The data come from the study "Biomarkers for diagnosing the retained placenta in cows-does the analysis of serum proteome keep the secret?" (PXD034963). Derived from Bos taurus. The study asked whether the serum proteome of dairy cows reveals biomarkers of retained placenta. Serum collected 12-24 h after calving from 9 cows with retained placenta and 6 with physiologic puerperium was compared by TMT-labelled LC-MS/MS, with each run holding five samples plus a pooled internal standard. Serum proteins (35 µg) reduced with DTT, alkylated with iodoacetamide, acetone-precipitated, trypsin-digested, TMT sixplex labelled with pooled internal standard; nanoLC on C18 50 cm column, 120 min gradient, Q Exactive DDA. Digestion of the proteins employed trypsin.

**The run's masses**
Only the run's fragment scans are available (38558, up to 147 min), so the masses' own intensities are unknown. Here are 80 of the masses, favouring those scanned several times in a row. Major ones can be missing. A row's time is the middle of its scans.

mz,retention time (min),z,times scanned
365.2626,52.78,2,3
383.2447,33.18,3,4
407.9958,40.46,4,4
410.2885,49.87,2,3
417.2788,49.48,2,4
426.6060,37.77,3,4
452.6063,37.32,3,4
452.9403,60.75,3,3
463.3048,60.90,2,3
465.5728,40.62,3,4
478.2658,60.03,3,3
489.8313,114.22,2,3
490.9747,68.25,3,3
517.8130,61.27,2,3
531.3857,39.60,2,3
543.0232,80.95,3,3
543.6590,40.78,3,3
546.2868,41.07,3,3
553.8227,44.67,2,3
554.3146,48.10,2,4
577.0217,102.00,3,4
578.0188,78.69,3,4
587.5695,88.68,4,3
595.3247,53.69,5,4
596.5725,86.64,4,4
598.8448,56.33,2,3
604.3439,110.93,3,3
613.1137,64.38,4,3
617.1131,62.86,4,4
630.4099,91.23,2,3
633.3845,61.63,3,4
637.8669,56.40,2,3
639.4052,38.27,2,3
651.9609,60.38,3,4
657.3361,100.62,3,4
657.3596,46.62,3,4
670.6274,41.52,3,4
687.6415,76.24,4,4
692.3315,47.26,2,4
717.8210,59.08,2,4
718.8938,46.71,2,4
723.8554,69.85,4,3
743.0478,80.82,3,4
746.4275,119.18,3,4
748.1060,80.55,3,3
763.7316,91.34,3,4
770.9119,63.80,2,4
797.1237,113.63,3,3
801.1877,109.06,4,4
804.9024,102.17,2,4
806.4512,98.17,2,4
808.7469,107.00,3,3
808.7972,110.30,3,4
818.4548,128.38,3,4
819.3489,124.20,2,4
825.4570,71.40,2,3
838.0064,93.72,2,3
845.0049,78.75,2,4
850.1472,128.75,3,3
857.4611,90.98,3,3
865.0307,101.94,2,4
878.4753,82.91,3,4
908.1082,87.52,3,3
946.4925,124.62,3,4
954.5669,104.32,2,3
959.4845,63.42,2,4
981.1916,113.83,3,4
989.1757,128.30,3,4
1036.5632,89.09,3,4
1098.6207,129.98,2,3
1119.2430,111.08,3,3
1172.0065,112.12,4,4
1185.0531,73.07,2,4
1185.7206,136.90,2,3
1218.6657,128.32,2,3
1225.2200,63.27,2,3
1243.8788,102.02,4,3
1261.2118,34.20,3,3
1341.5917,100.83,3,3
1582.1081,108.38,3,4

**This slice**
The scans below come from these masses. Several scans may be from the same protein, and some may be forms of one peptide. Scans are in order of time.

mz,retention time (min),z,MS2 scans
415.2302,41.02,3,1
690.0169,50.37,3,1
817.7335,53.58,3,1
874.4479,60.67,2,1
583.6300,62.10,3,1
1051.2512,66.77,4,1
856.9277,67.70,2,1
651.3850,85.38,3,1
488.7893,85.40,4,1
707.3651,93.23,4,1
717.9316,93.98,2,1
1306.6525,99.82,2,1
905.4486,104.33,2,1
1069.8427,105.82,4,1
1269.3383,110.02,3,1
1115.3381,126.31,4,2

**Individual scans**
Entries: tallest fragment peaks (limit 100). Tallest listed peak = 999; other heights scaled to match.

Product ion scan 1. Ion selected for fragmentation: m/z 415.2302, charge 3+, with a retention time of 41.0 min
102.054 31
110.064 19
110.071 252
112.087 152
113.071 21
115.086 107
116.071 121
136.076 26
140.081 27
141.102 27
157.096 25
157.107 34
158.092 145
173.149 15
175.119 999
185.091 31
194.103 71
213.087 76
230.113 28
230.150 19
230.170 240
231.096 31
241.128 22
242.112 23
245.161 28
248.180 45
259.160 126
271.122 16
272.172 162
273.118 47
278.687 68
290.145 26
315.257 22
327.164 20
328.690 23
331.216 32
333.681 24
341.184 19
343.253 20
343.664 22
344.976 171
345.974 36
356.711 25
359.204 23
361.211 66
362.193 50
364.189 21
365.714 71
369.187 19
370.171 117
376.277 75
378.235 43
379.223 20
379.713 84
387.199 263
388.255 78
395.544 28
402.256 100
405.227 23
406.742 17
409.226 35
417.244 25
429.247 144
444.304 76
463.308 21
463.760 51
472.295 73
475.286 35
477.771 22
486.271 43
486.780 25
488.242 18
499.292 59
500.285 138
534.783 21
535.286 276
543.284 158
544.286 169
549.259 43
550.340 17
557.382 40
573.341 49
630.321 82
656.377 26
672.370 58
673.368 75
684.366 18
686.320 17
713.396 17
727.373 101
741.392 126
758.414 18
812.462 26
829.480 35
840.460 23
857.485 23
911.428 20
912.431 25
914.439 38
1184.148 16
Peak annotations:
175.119,y1
290.145,y2
387.199,y3
194.103,y3 2+
486.271,y4
331.216,b1
402.256,b2
758.414,b5
857.485,b6
157.107,y1-H2O
158.092,y1-NH3
273.118,y2-NH3
369.187,y3-H2O
370.171,y3-NH3
741.392,b5-NH3
840.460,b6-NH3
409.226,precursor-H2O 3+
102.054,immonium E
112.087,immonium R-NH3
230.170,tag ion
Proposed sequence: (tmt)-TALENVPDR
Confidence: probable

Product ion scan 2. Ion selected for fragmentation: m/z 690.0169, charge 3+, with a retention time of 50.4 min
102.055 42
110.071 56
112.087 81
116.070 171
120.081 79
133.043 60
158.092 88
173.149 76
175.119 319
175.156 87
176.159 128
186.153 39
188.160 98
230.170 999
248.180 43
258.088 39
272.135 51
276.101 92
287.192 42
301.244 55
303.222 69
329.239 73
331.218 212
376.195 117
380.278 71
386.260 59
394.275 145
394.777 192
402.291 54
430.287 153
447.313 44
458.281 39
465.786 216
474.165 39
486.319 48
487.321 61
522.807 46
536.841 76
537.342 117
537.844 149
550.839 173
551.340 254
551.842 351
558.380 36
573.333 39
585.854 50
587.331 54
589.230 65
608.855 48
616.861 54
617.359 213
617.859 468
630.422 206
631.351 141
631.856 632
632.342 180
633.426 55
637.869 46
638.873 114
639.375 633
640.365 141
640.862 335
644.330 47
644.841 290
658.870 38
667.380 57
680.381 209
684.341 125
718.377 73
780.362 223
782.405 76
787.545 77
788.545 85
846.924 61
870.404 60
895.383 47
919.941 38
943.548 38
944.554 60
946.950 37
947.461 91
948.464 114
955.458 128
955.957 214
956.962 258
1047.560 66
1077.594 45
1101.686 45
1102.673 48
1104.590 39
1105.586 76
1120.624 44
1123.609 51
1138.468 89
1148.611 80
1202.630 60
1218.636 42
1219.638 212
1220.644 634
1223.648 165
Peak annotations:
175.119,y1
376.195,y3
780.362,y6
895.383,y7
1138.468,y9
870.404,y12 2+
329.239,b1
458.281,b2
465.786,b4 2+
522.807,b5 2+
587.331,b6 2+
644.841,b7 2+
718.377,b8 2+
782.405,b9 2+
846.924,b10 2+
947.461,b12 2+
158.092,y1-NH3
272.135,y2-NH3
301.244,a1
430.287,a2
787.545,a3
684.341,precursor-NH3 3+
102.055,immonium E
112.087,immonium R-NH3
120.081,immonium F
230.170,tag ion
Proposed sequence: (tmt)-VEK(tmt)DNEDFQESNR
Confidence: secure

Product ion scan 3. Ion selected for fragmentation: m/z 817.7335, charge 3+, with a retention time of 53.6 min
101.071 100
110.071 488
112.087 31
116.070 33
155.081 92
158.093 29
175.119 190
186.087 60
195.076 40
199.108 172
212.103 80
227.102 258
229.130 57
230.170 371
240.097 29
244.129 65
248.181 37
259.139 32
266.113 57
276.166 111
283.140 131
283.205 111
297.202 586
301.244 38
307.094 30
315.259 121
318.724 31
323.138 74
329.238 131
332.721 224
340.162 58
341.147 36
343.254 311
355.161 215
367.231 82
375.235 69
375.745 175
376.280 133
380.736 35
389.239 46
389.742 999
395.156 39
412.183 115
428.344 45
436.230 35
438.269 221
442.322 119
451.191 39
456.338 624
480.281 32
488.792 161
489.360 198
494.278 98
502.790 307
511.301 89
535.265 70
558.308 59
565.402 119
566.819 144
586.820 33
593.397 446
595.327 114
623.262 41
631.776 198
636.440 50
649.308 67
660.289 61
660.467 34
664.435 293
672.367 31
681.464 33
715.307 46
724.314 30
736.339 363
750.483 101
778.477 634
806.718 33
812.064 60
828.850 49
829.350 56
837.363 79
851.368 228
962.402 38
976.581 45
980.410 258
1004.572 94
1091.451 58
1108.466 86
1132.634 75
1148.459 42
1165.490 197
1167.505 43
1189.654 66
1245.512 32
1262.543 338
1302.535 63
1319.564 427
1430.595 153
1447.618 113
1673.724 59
Peak annotations:
175.119,y1
276.166,y2
375.235,y3
535.265,y4
649.308,y5
736.339,y6
851.368,y7
980.410,y8
1108.466,y9
1165.490,y10
1262.543,y11
631.776,y11 2+
1319.564,y12
660.289,y12 2+
1447.618,y13
724.314,y13 2+
1673.724,y15
837.363,y15 2+
343.254,b1
456.338,b2
593.397,b3
297.202,b3 2+
664.435,b4
332.721,b4 2+
778.477,b5
389.742,b5 2+
438.269,b6 2+
1004.572,b7
502.790,b7 2+
1132.634,b8
566.819,b8 2+
1189.654,b9
595.327,b9 2+
672.367,b11 2+
158.093,y1-NH3
259.139,y2-NH3
962.402,y8-H2O
1091.451,y9-NH3
1148.459,y10-NH3
1245.512,y11-NH3
623.262,y11-NH3 2+
1302.535,y12-NH3
1430.595,y13-NH3
715.307,y13-H2O 2+
828.850,y15-NH3 2+
380.736,b5-H2O 2+
494.278,b7-NH3 2+
558.308,b8-NH3 2+
586.820,b9-NH3 2+
315.259,a1
428.344,a2
565.402,a3
636.440,a4
750.483,a5
976.581,a7
812.064,precursor-NH3 3+
155.081,int(GP)
186.087,int(AN)
199.108,int(PE-CO)
212.103,int(NP)
227.102,int(PE)
283.140,int(ANP)
340.162,int(QGPG)
341.147,int(NPE)
355.161,int(PEQ)
412.183,int(ANPE)
436.230,int(LHAN)
101.071,immonium Q
110.071,immonium H
112.087,immonium R-NH3
230.170,tag ion
829.350,y15-NH3 2+ 13C
Proposed sequence: (tmt)-ILHANPEQGPGQEDSNC(cam)VTR
Confidence: secure

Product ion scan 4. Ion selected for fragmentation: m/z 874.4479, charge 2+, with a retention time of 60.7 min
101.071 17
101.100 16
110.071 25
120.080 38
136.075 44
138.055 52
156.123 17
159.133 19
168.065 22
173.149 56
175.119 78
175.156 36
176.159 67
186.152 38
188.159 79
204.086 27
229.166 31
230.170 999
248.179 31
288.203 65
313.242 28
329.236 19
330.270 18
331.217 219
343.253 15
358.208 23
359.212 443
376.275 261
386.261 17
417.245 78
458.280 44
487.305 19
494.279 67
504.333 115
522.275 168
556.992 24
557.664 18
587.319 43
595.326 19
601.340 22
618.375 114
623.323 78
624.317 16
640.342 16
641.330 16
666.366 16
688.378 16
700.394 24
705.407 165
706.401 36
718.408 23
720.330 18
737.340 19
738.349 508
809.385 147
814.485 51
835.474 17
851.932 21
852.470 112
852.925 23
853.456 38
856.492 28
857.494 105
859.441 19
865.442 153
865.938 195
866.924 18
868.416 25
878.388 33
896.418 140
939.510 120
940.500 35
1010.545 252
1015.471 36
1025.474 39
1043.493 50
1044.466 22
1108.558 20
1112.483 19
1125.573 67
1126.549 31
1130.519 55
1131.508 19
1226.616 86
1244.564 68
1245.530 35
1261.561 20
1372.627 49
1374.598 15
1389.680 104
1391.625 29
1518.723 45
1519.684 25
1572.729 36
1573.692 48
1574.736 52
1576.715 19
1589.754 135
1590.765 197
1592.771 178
Peak annotations:
376.275,y1
504.333,y2
618.375,y3
705.407,y4
852.470,y5
939.510,y6
1010.545,y7
1125.573,y8
1226.616,y9
1389.680,y10
359.212,b1
522.275,b2
623.323,b3
738.349,b4
809.385,b5
896.418,b6
1043.493,b7
1130.519,b8
1244.564,b9
1372.627,b10
487.305,y2-NH3
688.378,y4-NH3
1025.474,b7-H2O
331.217,a1
494.279,a2
595.326,a3
865.442,precursor-H2O 2+
865.938,precursor-NH3 2+
101.071,immonium Q
120.080,immonium F
136.075,immonium Y
230.170,tag ion
Proposed sequence: (tmt)-EYTDASFSNQK(tmt)
Confidence: secure

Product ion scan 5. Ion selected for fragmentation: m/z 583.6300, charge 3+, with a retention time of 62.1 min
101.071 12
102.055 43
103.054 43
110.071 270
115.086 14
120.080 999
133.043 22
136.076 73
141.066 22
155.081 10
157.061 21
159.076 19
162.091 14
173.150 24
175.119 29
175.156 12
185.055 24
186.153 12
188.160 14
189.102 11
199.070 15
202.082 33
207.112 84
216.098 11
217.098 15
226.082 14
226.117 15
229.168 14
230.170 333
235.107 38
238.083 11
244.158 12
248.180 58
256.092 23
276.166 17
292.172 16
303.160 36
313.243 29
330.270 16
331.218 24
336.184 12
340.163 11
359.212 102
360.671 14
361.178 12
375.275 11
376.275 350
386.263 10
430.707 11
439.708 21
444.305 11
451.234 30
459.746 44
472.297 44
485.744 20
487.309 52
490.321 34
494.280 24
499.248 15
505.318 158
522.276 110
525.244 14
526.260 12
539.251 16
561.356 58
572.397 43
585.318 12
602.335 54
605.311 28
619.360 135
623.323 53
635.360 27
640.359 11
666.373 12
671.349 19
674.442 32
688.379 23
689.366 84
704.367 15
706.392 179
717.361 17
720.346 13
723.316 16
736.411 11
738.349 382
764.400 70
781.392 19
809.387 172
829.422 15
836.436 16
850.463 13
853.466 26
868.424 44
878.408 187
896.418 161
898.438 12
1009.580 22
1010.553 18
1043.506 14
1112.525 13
Compared with scan 4, the neutral mass is about 0.99 Da heavier. Recurring here: scan 4's b1, b2, b3, b4, b5, b6 and y1. Shifted by that mass: scan 4's y2 to 505.318, y3 to 619.360, y4 to 706.392, y5 to 853.466.
Peak annotations:
376.275,y1
505.318,y2
619.360,y3
706.392,y4
853.466,y5
359.212,b1
522.276,b2
623.323,b3
738.349,b4
809.387,b5
896.418,b6
487.309,y2-H2O
602.335,y3-NH3
688.379,y4-H2O
689.366,y4-NH3
836.436,y5-NH3
605.311,b3-H2O
720.346,b4-H2O
878.408,b6-H2O
331.218,a1
494.280,a2
781.392,a5
868.424,a6
141.066,int(AS-H2O)
159.076,int(AS)
202.082,int(SN)
207.112,int(SF-CO)
217.098,int(SF-H2O)
235.107,int(SF)
102.055,immonium E
120.080,immonium F
136.076,immonium Y
230.170,tag ion
Proposed sequence: (tmt)-EYTDASFSNQ(deam)K(tmt)
Confidence: secure

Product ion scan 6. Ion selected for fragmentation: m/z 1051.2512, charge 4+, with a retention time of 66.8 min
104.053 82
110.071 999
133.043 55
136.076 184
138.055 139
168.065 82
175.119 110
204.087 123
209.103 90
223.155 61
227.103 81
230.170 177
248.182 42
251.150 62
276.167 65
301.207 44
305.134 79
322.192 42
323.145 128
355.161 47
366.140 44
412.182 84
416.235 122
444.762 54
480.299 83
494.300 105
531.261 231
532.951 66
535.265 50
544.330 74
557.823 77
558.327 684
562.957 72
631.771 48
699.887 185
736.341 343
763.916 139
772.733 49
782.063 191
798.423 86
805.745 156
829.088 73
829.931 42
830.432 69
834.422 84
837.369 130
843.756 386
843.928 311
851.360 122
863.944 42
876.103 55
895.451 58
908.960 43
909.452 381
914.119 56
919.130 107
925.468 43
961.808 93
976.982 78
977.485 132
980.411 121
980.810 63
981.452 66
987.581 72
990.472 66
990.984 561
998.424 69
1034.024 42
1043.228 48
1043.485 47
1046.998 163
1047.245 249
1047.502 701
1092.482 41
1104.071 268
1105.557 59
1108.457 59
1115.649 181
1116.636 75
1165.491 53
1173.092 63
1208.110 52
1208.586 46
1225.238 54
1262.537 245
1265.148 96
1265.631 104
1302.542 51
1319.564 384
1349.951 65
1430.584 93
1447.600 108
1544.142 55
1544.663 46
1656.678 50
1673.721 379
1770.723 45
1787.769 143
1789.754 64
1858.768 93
Against scan 3, the neutral mass is about 1750.80 Da heavier. Shared peaks include scan 3's y9, y10, y11, y11 2+, y12, y13, y15 and y15 2+. Moved by the same mass, divided by the ion's charge: that scan's b4 2+ to 1208.110 (b17 2+ here), b5 2+ to 1265.148 (b18 2+ here).
Peak annotations:
175.119,y1
276.167,y2
535.265,y4
736.341,y6
851.360,y7
980.411,y8
1108.457,y9
1165.491,y10
1262.537,y11
631.771,y11 2+
1319.564,y12
1447.600,y13
1673.721,y15
837.369,y15 2+
1787.769,y16
1858.768,y17
998.424,y18 2+
1544.142,y27 2+
301.207,b1
416.235,b2
531.261,b3
444.762,b4 2+
987.581,b5
494.300,b5 2+
1115.649,b6
558.327,b6 2+
699.887,b9 2+
763.916,b10 2+
843.928,b11 2+
909.452,b12 2+
990.984,b13 2+
1104.071,b15 2+
782.063,b16 3+
1208.110,b17 2+
805.745,b17 3+
1265.148,b18 2+
843.756,b18 3+
876.103,b19 3+
919.130,b20 3+
961.808,b21 3+
980.810,b22 3+
1302.542,y12-NH3
1430.584,y13-NH3
1656.678,y15-NH3
1770.723,y16-NH3
1046.998,precursor-NH3 4+
209.103,int(HA)
223.155,int(LH-CO)
227.103,int(PE)
251.150,int(LH)
323.145,int(HAN)
355.161,int(PEQ)
412.182,int(QPGE)
104.053,immonium M
110.071,immonium H
133.043,immonium C(cam)
136.076,immonium Y
230.170,tag ion
1047.245,precursor-NH3 4+ 13C
1047.502,precursor-NH3 4+ 13C2
Proposed sequence: (tmt)-ADDK(tmt)VQPGEQC(cam)MYILHANPEQGPGQEDSNC(cam)VTR
Confidence: secure

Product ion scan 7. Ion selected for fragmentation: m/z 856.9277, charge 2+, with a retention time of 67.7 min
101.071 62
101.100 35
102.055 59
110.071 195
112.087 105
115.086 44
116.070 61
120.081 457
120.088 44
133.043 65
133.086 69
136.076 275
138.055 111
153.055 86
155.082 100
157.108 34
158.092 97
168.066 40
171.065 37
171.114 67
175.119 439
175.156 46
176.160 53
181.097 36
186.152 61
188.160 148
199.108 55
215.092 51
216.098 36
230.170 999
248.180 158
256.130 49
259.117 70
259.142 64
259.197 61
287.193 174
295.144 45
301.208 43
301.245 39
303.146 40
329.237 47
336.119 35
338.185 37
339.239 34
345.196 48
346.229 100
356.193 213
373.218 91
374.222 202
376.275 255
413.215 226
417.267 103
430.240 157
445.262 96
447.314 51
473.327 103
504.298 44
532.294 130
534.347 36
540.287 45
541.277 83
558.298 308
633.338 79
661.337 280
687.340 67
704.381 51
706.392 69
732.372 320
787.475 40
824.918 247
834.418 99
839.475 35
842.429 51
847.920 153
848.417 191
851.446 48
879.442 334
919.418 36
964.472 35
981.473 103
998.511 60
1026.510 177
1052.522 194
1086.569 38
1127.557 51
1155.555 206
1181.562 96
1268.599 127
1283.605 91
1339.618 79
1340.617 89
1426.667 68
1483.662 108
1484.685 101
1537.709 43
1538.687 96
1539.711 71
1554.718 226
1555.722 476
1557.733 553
Peak annotations:
175.119,y1
373.218,y3
430.240,y4
558.298,y5
687.340,y6
834.418,y7
981.473,y8
1052.522,y9
1181.562,y10
1268.599,y11
1339.618,y12
1426.667,y13
287.193,b1
374.222,b2
445.262,b3
532.294,b4
661.337,b5
732.372,b6
879.442,b7
1026.510,b8
1155.555,b9
1283.605,b10
1340.617,b11
157.108,y1-H2O
158.092,y1-NH3
259.142,y2-NH3
356.193,y3-NH3
413.215,y4-NH3
540.287,y5-H2O
541.277,y5-NH3
259.197,a1
346.229,a2
417.267,a3
504.298,a4
633.338,a5
704.381,a6
851.446,a7
998.511,a8
1127.557,a9
847.920,precursor-H2O 2+
848.417,precursor-NH3 2+
155.082,int(GP)
171.114,int(PT-CO)
181.097,int(PT-H2O)
199.108,int(PT)
256.130,int(GPT)
295.144,int(FF)
101.071,immonium Q
102.055,immonium E
112.087,immonium R-NH3
120.081,immonium F
230.170,tag ion
Proposed sequence: (tmt)-GSASEAFFEQGPTR
Confidence: secure

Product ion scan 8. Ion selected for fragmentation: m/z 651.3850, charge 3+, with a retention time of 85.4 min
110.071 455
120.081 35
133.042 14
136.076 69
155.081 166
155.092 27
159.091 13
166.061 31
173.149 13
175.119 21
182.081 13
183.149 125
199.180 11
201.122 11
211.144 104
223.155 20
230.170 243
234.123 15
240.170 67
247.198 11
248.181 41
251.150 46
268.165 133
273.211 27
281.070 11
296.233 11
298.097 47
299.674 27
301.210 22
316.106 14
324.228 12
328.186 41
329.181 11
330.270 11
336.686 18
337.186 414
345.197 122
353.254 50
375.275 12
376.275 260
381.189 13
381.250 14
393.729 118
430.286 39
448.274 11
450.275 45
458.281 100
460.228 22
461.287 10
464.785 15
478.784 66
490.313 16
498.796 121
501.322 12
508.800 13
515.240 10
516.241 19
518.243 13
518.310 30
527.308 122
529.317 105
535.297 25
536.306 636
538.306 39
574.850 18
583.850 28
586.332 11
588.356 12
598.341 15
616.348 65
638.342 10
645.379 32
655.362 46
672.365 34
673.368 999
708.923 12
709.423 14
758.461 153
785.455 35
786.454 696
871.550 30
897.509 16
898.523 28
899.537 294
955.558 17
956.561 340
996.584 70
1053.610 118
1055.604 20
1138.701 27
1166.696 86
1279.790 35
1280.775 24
Peak annotations:
376.275,y1
536.306,y2
337.186,y3 2+
393.729,y4 2+
450.275,y5 2+
996.584,y6
498.796,y6 2+
527.308,y7 2+
583.850,y8 2+
345.197,b1
458.281,b2
529.317,b3
616.348,b4
673.368,b5
786.454,b6
899.537,b7
956.561,b8
1053.610,b9
1166.696,b10
1279.790,b11
708.923,b12 2+
598.341,b4-H2O
655.362,b5-H2O
430.286,a2
501.322,a3
588.356,a4
758.461,a6
871.550,a7
1138.701,a10
645.379,precursor-H2O 3+
155.081,int(GP)
183.149,int(PL-CO)
211.144,int(PL)
223.155,int(IH-CO)
251.150,int(IH)
268.165,int(IGP)
298.097,int(HC(cam))
324.228,int(PLI)
329.181,int(IASG)
381.250,int(LIGP)
461.287,int(PLIH)
110.071,immonium H
133.042,immonium C(cam)
230.170,tag ion
709.423,b12 2+ 13C
Proposed sequence: (tmt)-DIASGLIGPLIHC(cam)K(tmt)
Confidence: secure

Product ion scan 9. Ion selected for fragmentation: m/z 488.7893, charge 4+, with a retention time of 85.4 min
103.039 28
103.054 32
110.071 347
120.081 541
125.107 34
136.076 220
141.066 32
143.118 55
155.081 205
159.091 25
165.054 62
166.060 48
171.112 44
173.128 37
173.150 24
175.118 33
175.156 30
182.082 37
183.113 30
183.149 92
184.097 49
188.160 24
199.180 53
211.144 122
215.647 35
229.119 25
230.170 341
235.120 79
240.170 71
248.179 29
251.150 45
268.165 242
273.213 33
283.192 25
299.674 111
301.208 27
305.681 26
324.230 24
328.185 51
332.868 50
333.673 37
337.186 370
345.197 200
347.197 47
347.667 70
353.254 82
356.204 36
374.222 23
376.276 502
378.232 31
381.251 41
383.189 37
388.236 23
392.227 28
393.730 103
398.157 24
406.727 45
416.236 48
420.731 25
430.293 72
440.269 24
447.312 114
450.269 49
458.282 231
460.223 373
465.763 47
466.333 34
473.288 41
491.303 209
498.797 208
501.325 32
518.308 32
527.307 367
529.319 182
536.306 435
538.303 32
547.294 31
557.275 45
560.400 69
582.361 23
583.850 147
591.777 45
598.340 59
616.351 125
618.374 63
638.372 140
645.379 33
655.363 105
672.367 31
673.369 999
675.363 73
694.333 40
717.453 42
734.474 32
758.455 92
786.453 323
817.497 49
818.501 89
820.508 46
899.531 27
The same neutral mass as scan 8, in a different charge state and at about the same time. Recurring here: that scan's y1, y2, y3 2+, y4 2+, y5 2+, y6 2+, y7 2+ and y8 2+.
Peak annotations:
376.276,y1
536.306,y2
337.186,y3 2+
393.730,y4 2+
450.269,y5 2+
498.797,y6 2+
332.868,y6 3+
527.307,y7 2+
583.850,y8 2+
345.197,b1
458.282,b2
529.319,b3
616.351,b4
673.369,b5
786.453,b6
440.269,b2-H2O
598.340,b4-H2O
655.363,b5-H2O
501.325,a3
645.379,a5
143.118,int(GL-CO)
155.081,int(GP)
171.112,int(GL)
183.149,int(PL-CO)
211.144,int(PL)
251.150,int(IH)
268.165,int(IGP)
324.230,int(PLI)
381.251,int(LIGP)
110.071,immonium H
230.170,tag ion
Proposed sequence: (tmt)-DIASGLIGPLIHC(cam)K(tmt)
Confidence: secure

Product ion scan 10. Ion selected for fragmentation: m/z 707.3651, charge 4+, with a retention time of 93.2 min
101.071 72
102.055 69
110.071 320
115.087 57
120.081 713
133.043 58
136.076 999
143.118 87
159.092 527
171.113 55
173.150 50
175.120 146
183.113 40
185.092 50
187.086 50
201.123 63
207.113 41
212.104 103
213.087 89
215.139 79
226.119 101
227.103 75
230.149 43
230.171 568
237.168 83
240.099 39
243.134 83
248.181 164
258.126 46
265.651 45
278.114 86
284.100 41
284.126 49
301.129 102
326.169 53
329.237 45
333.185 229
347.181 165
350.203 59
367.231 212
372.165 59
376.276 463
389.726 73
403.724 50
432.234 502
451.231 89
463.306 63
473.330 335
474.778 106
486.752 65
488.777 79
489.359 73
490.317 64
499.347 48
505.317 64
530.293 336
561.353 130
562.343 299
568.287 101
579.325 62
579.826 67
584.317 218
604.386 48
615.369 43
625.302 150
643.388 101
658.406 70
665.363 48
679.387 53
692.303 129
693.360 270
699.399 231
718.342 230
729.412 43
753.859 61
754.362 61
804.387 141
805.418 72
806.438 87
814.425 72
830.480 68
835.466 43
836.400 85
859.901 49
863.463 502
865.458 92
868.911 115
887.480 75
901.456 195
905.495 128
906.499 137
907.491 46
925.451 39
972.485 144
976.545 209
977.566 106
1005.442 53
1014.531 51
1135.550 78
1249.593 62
Peak annotations:
376.276,y1
505.317,y2
562.343,y3
699.399,y4
350.203,y4 2+
814.425,y5
901.456,y6
451.231,y6 2+
972.485,y7
486.752,y7 2+
1135.550,y8
568.287,y8 2+
1249.593,y9
625.302,y9 2+
718.342,y10 2+
753.859,y11 2+
804.387,y12 2+
868.911,y13 2+
925.451,y14 2+
367.231,b1
530.293,b2
265.651,b2 2+
693.360,b3
347.181,b3 2+
806.438,b4
403.724,b4 2+
863.463,b5
432.234,b5 2+
976.545,b6
488.777,b6 2+
859.901,y13-H2O 2+
665.363,a3
835.466,a5
143.118,int(IG-CO)
171.113,int(IG)
215.139,int(IE-CO)
243.134,int(IE)
258.126,int(AW)
278.114,int(NY)
301.129,int(WN)
372.165,int(AWN)
102.055,immonium E
110.071,immonium H
136.076,immonium Y
159.092,immonium W
230.171,tag ion
754.362,y11 2+ 13C
Proposed sequence: (tmt)-HYYIGIIETAWNYASDHGEK(tmt) picked at isotope +1
Confidence: secure

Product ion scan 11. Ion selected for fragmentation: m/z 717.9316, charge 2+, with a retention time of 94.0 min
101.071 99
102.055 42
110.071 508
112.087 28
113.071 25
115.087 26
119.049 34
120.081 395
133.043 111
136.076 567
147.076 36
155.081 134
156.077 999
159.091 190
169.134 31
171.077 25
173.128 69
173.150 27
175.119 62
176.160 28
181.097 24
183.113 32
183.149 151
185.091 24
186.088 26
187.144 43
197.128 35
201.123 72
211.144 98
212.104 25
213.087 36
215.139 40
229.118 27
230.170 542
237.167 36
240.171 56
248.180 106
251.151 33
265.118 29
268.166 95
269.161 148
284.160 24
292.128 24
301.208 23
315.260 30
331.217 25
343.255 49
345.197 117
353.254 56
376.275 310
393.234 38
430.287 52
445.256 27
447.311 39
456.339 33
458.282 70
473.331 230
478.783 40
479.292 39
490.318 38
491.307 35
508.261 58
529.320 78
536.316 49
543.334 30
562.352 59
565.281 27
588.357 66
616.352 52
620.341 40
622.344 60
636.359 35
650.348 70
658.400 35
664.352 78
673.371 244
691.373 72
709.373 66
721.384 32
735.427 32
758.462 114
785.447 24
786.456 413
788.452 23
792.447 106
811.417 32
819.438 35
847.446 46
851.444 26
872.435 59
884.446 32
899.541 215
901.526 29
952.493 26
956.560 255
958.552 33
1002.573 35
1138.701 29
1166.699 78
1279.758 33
Compared with scan 9, this peptide measures about 517.28 Da lighter. The peaks in common include scan 9's b1, b2, b3, b4, b5 and b6.
Peak annotations:
156.077,y1
269.161,y2
536.316,y5
345.197,b1
458.282,b2
529.320,b3
616.352,b4
673.371,b5
786.456,b6
899.541,b7
956.560,b8
1166.699,b10
251.151,y2-H2O
430.287,a2
588.357,a4
758.462,a6
1138.701,a10
268.166,int(IGP)
110.071,immonium H
230.170,tag ion
Proposed sequence: (tmt)-DIASGLIGPLIH
Confidence: secure

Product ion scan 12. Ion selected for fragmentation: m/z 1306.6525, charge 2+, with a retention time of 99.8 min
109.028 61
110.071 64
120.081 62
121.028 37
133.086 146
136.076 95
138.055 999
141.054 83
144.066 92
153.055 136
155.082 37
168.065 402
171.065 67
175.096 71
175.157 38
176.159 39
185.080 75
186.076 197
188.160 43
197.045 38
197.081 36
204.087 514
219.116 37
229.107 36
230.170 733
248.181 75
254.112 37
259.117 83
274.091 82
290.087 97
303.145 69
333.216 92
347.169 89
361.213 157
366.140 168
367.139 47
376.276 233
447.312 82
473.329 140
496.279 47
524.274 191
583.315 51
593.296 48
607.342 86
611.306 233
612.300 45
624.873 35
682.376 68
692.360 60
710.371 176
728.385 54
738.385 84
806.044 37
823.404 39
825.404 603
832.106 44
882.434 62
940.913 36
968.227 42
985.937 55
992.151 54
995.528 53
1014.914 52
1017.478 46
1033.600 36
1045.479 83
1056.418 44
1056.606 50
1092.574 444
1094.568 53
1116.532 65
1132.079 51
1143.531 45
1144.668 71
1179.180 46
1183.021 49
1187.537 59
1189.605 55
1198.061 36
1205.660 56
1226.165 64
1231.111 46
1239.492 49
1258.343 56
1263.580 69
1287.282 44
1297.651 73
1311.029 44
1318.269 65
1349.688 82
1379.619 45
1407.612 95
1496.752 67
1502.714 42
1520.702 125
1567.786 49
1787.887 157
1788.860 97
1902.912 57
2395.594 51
Peak annotations:
376.276,y1
447.312,y2
607.342,y3
738.385,y4
995.528,y7
1092.574,y8
1205.660,y9
1349.688,y11
1496.752,y12
1902.912,y16
361.213,b1
524.274,b2
611.306,b3
710.371,b4
825.404,b5
882.434,b6
1045.479,b7
1116.532,b8
1263.580,b9
1520.702,b12
1787.887,b15
593.296,b3-H2O
692.360,b4-H2O
1502.714,b12-H2O
333.216,a1
496.279,a2
583.315,a3
682.376,a4
1297.651,precursor-H2O 2+
120.081,immonium F
136.076,immonium Y
230.170,tag ion
Proposed sequence: (tmt)-MYSVN(deam)GYAFGSLPGLSMC(cam)AK(tmt)
Confidence: probable

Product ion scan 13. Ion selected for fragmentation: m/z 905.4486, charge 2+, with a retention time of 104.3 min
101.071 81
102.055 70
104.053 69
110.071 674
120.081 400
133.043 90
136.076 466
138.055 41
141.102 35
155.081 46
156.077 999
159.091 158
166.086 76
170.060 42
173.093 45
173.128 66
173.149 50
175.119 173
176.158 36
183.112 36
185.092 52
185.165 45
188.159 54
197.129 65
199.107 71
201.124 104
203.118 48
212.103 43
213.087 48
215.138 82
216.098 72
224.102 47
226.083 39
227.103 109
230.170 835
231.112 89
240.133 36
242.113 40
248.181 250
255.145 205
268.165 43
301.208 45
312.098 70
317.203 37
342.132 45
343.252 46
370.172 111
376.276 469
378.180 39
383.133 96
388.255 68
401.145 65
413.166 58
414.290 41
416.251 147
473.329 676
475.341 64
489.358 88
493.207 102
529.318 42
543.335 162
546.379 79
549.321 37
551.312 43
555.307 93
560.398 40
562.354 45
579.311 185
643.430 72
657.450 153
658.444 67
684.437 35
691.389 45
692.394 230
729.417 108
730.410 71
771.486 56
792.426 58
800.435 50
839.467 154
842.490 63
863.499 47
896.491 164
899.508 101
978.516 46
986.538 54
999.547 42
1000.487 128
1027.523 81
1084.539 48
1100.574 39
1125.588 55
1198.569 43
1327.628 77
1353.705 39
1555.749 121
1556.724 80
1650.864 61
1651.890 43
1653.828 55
Peak annotations:
156.077,y1
255.145,y2
370.172,y3
416.251,b1
579.311,b2
692.394,b3
839.467,b4
896.491,b5
1027.523,b6
1084.539,b7
1198.569,b8
1327.628,b9
1555.749,b11
388.255,a1
551.312,a2
102.055,immonium E
104.053,immonium M
110.071,immonium H
120.081,immonium F
136.076,immonium Y
159.091,immonium W
230.170,tag ion
Proposed sequence: (tmt)-WYLFGMGNEIDVH
Confidence: secure

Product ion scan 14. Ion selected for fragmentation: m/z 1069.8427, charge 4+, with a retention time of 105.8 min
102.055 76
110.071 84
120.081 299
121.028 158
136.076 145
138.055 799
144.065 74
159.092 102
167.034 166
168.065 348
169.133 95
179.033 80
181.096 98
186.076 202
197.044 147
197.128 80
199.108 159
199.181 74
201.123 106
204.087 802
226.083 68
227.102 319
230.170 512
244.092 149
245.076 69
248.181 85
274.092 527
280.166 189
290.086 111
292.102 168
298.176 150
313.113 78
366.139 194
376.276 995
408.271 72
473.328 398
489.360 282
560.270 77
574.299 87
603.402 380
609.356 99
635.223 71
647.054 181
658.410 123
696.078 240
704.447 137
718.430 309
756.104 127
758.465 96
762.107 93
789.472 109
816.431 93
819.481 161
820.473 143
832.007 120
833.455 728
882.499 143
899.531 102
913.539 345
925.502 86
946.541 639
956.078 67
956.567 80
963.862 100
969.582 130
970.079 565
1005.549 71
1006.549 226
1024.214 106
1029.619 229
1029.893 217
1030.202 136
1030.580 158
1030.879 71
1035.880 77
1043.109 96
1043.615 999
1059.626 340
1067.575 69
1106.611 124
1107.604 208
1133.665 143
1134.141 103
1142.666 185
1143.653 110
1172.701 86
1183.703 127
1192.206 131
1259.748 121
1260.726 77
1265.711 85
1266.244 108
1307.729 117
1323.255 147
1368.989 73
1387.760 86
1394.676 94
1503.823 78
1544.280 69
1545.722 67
Peak annotations:
376.276,y1
489.360,y2
603.402,y3
718.430,y4
833.455,y5
946.541,y6
1059.626,y7
1172.701,y8
1259.748,y9
816.431,y12 2+
408.271,b3 2+
1029.619,b5
758.465,b7 2+
832.007,b8 2+
913.539,b9 2+
609.356,b9 3+
970.079,b10 2+
647.054,b10 3+
1043.615,b11 2+
696.078,b11 3+
1142.666,b13 2+
762.107,b13 3+
1192.206,b14 2+
1265.711,b15 2+
1323.255,b16 2+
882.499,b16 3+
1387.760,b17 2+
925.502,b17 3+
1006.549,b19 3+
1133.665,b13-H2O 2+
1134.141,b13-NH3 2+
1183.703,b14-NH3 2+
181.096,int(PT-H2O)
199.108,int(PT)
201.123,int(TV)
226.083,int(EN-H2O)
244.092,int(EN)
245.076,int(DE)
280.166,int(PTV-H2O)
298.176,int(PTV)
560.270,int(PTVFD)
102.055,immonium E
120.081,immonium F
136.076,immonium Y
230.170,tag ion
Proposed sequence: (tmt)-LK(tmt)DVDK(tmt)EFYLFPTVFDENESLLLDDNIK(tmt)
Confidence: secure

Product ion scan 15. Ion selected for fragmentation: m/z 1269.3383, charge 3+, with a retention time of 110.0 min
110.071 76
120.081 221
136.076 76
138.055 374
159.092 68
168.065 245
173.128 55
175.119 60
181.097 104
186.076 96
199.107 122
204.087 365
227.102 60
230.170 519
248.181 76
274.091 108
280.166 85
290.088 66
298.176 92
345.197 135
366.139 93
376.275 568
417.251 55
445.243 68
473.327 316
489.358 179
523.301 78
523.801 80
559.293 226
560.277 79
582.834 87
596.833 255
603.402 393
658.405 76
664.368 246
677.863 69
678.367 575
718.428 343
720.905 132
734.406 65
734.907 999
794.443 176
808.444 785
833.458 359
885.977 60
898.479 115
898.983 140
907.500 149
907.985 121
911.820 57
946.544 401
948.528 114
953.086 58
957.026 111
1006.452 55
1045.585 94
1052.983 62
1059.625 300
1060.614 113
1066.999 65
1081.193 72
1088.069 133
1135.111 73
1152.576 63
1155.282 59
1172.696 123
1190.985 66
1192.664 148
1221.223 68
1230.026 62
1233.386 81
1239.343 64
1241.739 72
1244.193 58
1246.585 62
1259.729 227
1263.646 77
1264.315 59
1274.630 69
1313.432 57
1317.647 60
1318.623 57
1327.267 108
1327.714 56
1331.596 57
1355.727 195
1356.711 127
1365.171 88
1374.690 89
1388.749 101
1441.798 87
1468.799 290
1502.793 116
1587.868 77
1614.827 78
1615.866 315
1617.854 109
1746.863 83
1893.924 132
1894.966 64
Against scan 14, the neutral mass is about 470.35 Da lighter. Recurring here: scan 14's y2, y3, y4, y5, y6, y7, y8 and y9. Shifted by that mass, divided by the ion's charge: that scan's b7 2+ to 523.301 (b5 2+ here), b8 2+ to 596.833 (b6 2+ here), b9 2+ to 678.367 (b7 2+ here), b10 2+ to 734.907 (b8 2+ here), b11 2+ to 808.444 (b9 2+ here).
Peak annotations:
376.275,y1
489.358,y2
603.402,y3
718.428,y4
833.458,y5
946.544,y6
1059.625,y7
1172.696,y8
1259.729,y9
1746.863,y13
345.197,b1
559.293,b3
1045.585,b5
523.301,b5 2+
1192.664,b6
596.833,b6 2+
1355.727,b7
678.367,b7 2+
1468.799,b8
734.907,b8 2+
1615.866,b9
808.444,b9 2+
907.500,b11 2+
957.026,b12 2+
1088.069,b14 2+
1152.576,b15 2+
1317.647,b18 2+
1241.739,y9-H2O
1614.827,y12-NH3
898.479,b11-H2O 2+
898.983,b11-NH3 2+
948.528,b12-NH3 2+
1365.171,b19-H2O 2+
1263.646,precursor-NH3 3+
181.097,int(PT-H2O)
199.107,int(PT)
280.166,int(PTV-H2O)
298.176,int(PTV)
445.243,int(FPTV)
120.081,immonium F
136.076,immonium Y
230.170,tag ion
523.801,b5 2+ 13C
Proposed sequence: (tmt)-DVDK(tmt)EFYLFPTVFDENESLLLDDNIK(tmt)
Confidence: secure

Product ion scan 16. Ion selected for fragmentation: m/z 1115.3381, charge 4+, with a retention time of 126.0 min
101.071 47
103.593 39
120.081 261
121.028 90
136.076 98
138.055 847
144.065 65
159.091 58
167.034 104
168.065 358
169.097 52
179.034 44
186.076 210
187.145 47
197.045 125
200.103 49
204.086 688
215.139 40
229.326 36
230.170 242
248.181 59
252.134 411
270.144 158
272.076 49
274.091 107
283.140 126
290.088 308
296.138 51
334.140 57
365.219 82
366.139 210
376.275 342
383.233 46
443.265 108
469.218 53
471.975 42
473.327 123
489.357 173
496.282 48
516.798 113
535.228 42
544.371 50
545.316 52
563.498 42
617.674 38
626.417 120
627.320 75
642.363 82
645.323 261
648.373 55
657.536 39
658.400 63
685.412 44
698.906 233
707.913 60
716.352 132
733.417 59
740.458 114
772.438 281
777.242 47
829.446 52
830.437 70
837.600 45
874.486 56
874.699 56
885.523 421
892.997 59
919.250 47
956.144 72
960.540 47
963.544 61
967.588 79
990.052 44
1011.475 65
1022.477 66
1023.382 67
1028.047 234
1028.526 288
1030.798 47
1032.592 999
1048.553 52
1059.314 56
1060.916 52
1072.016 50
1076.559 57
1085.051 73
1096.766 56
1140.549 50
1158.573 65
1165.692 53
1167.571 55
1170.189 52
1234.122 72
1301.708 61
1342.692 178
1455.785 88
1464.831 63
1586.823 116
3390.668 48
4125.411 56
Peak annotations:
376.275,y1
489.357,y2
626.417,y3
740.458,y4
967.588,y6
1342.692,y9
1455.785,y10
1586.823,y11
1085.051,y16 2+
1234.122,y19 2+
545.316,b3
658.400,b4
772.438,b5
885.523,b6
1032.592,b7
1301.708,b10
1140.549,y17-NH3 2+
252.134,int(PAT-H2O)
270.144,int(PAT)
283.140,int(PGQ)
334.140,int(FDA)
469.218,int(PGQW)
645.323,int(PATLFD)
101.071,immonium Q
120.081,immonium F
159.091,immonium W
230.170,tag ion
Proposed sequence: (tmt)-VDTINLFPATLFDALMVAQNPGQWMLSC(cam)QNLNHLK(tmt)
Confidence: secure

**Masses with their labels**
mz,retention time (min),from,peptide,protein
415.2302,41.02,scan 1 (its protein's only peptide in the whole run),(tmt)-TALENVPDR,SLC16A9 (rests on one peptide)
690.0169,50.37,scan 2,(tmt)-VEK(tmt)DNEDFQESNR,ferroxidase (A0A3Q1NJB1)
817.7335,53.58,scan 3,(tmt)-ILHANPEQGPGQEDSNC(cam)VTR,ferroxidase (A0A3Q1NJB1)
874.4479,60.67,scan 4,(tmt)-EYTDASFSNQK(tmt),ferroxidase (A0A3Q1NJB1)
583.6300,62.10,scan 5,(tmt)-EYTDASFSNQ(deam)K(tmt),ferroxidase (A0A3Q1NJB1)
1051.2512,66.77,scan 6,(tmt)-ADDK(tmt)VQPGEQC(cam)MYILHANPEQGPGQEDSNC(cam)VTR,ferroxidase (A0A3Q1NJB1)
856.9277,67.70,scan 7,(tmt)-GSASEAFFEQGPTR,ferroxidase (A0A3Q1NJB1)
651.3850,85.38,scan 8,(tmt)-DIASGLIGPLIHC(cam)K(tmt),ferroxidase (A0A3Q1NJB1)
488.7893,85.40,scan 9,(tmt)-DIASGLIGPLIHC(cam)K(tmt),ferroxidase (A0A3Q1NJB1)
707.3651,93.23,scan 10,(tmt)-HYYIGIIETAWNYASDHGEK(tmt) picked at isotope +1,ferroxidase (A0A3Q1NJB1)
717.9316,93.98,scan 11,(tmt)-DIASGLIGPLIH,ferroxidase (A0A3Q1NJB1)
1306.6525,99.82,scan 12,(tmt)-MYSVN(deam)GYAFGSLPGLSMC(cam)AK(tmt),ferroxidase (A0A3Q1NJB1)
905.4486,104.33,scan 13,(tmt)-WYLFGMGNEIDVH,ferroxidase (A0A3Q1NJB1)
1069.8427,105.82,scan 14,(tmt)-LK(tmt)DVDK(tmt)EFYLFPTVFDENESLLLDDNIK(tmt),ferroxidase (A0A3Q1NJB1)
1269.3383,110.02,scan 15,(tmt)-DVDK(tmt)EFYLFPTVFDENESLLLDDNIK(tmt),ferroxidase (A0A3Q1NJB1)
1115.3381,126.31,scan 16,(tmt)-VDTINLFPATLFDALMVAQNPGQWMLSC(cam)QNLNHLK(tmt),ferroxidase (A0A3Q1NJB1)

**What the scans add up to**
- Scans 2, 3, 4, 5, 6, 7, 8, 9, 10, 11, 12, 13, 14, 15 and 16: 13 peptides of ferroxidase (CP, A0A3Q1NJB1). These scans cover residues 23-42, 145-177, 188-201, 246-278, 283-295, 311-345, 401-414, 426-436 and 566-593 of its 1060 residues.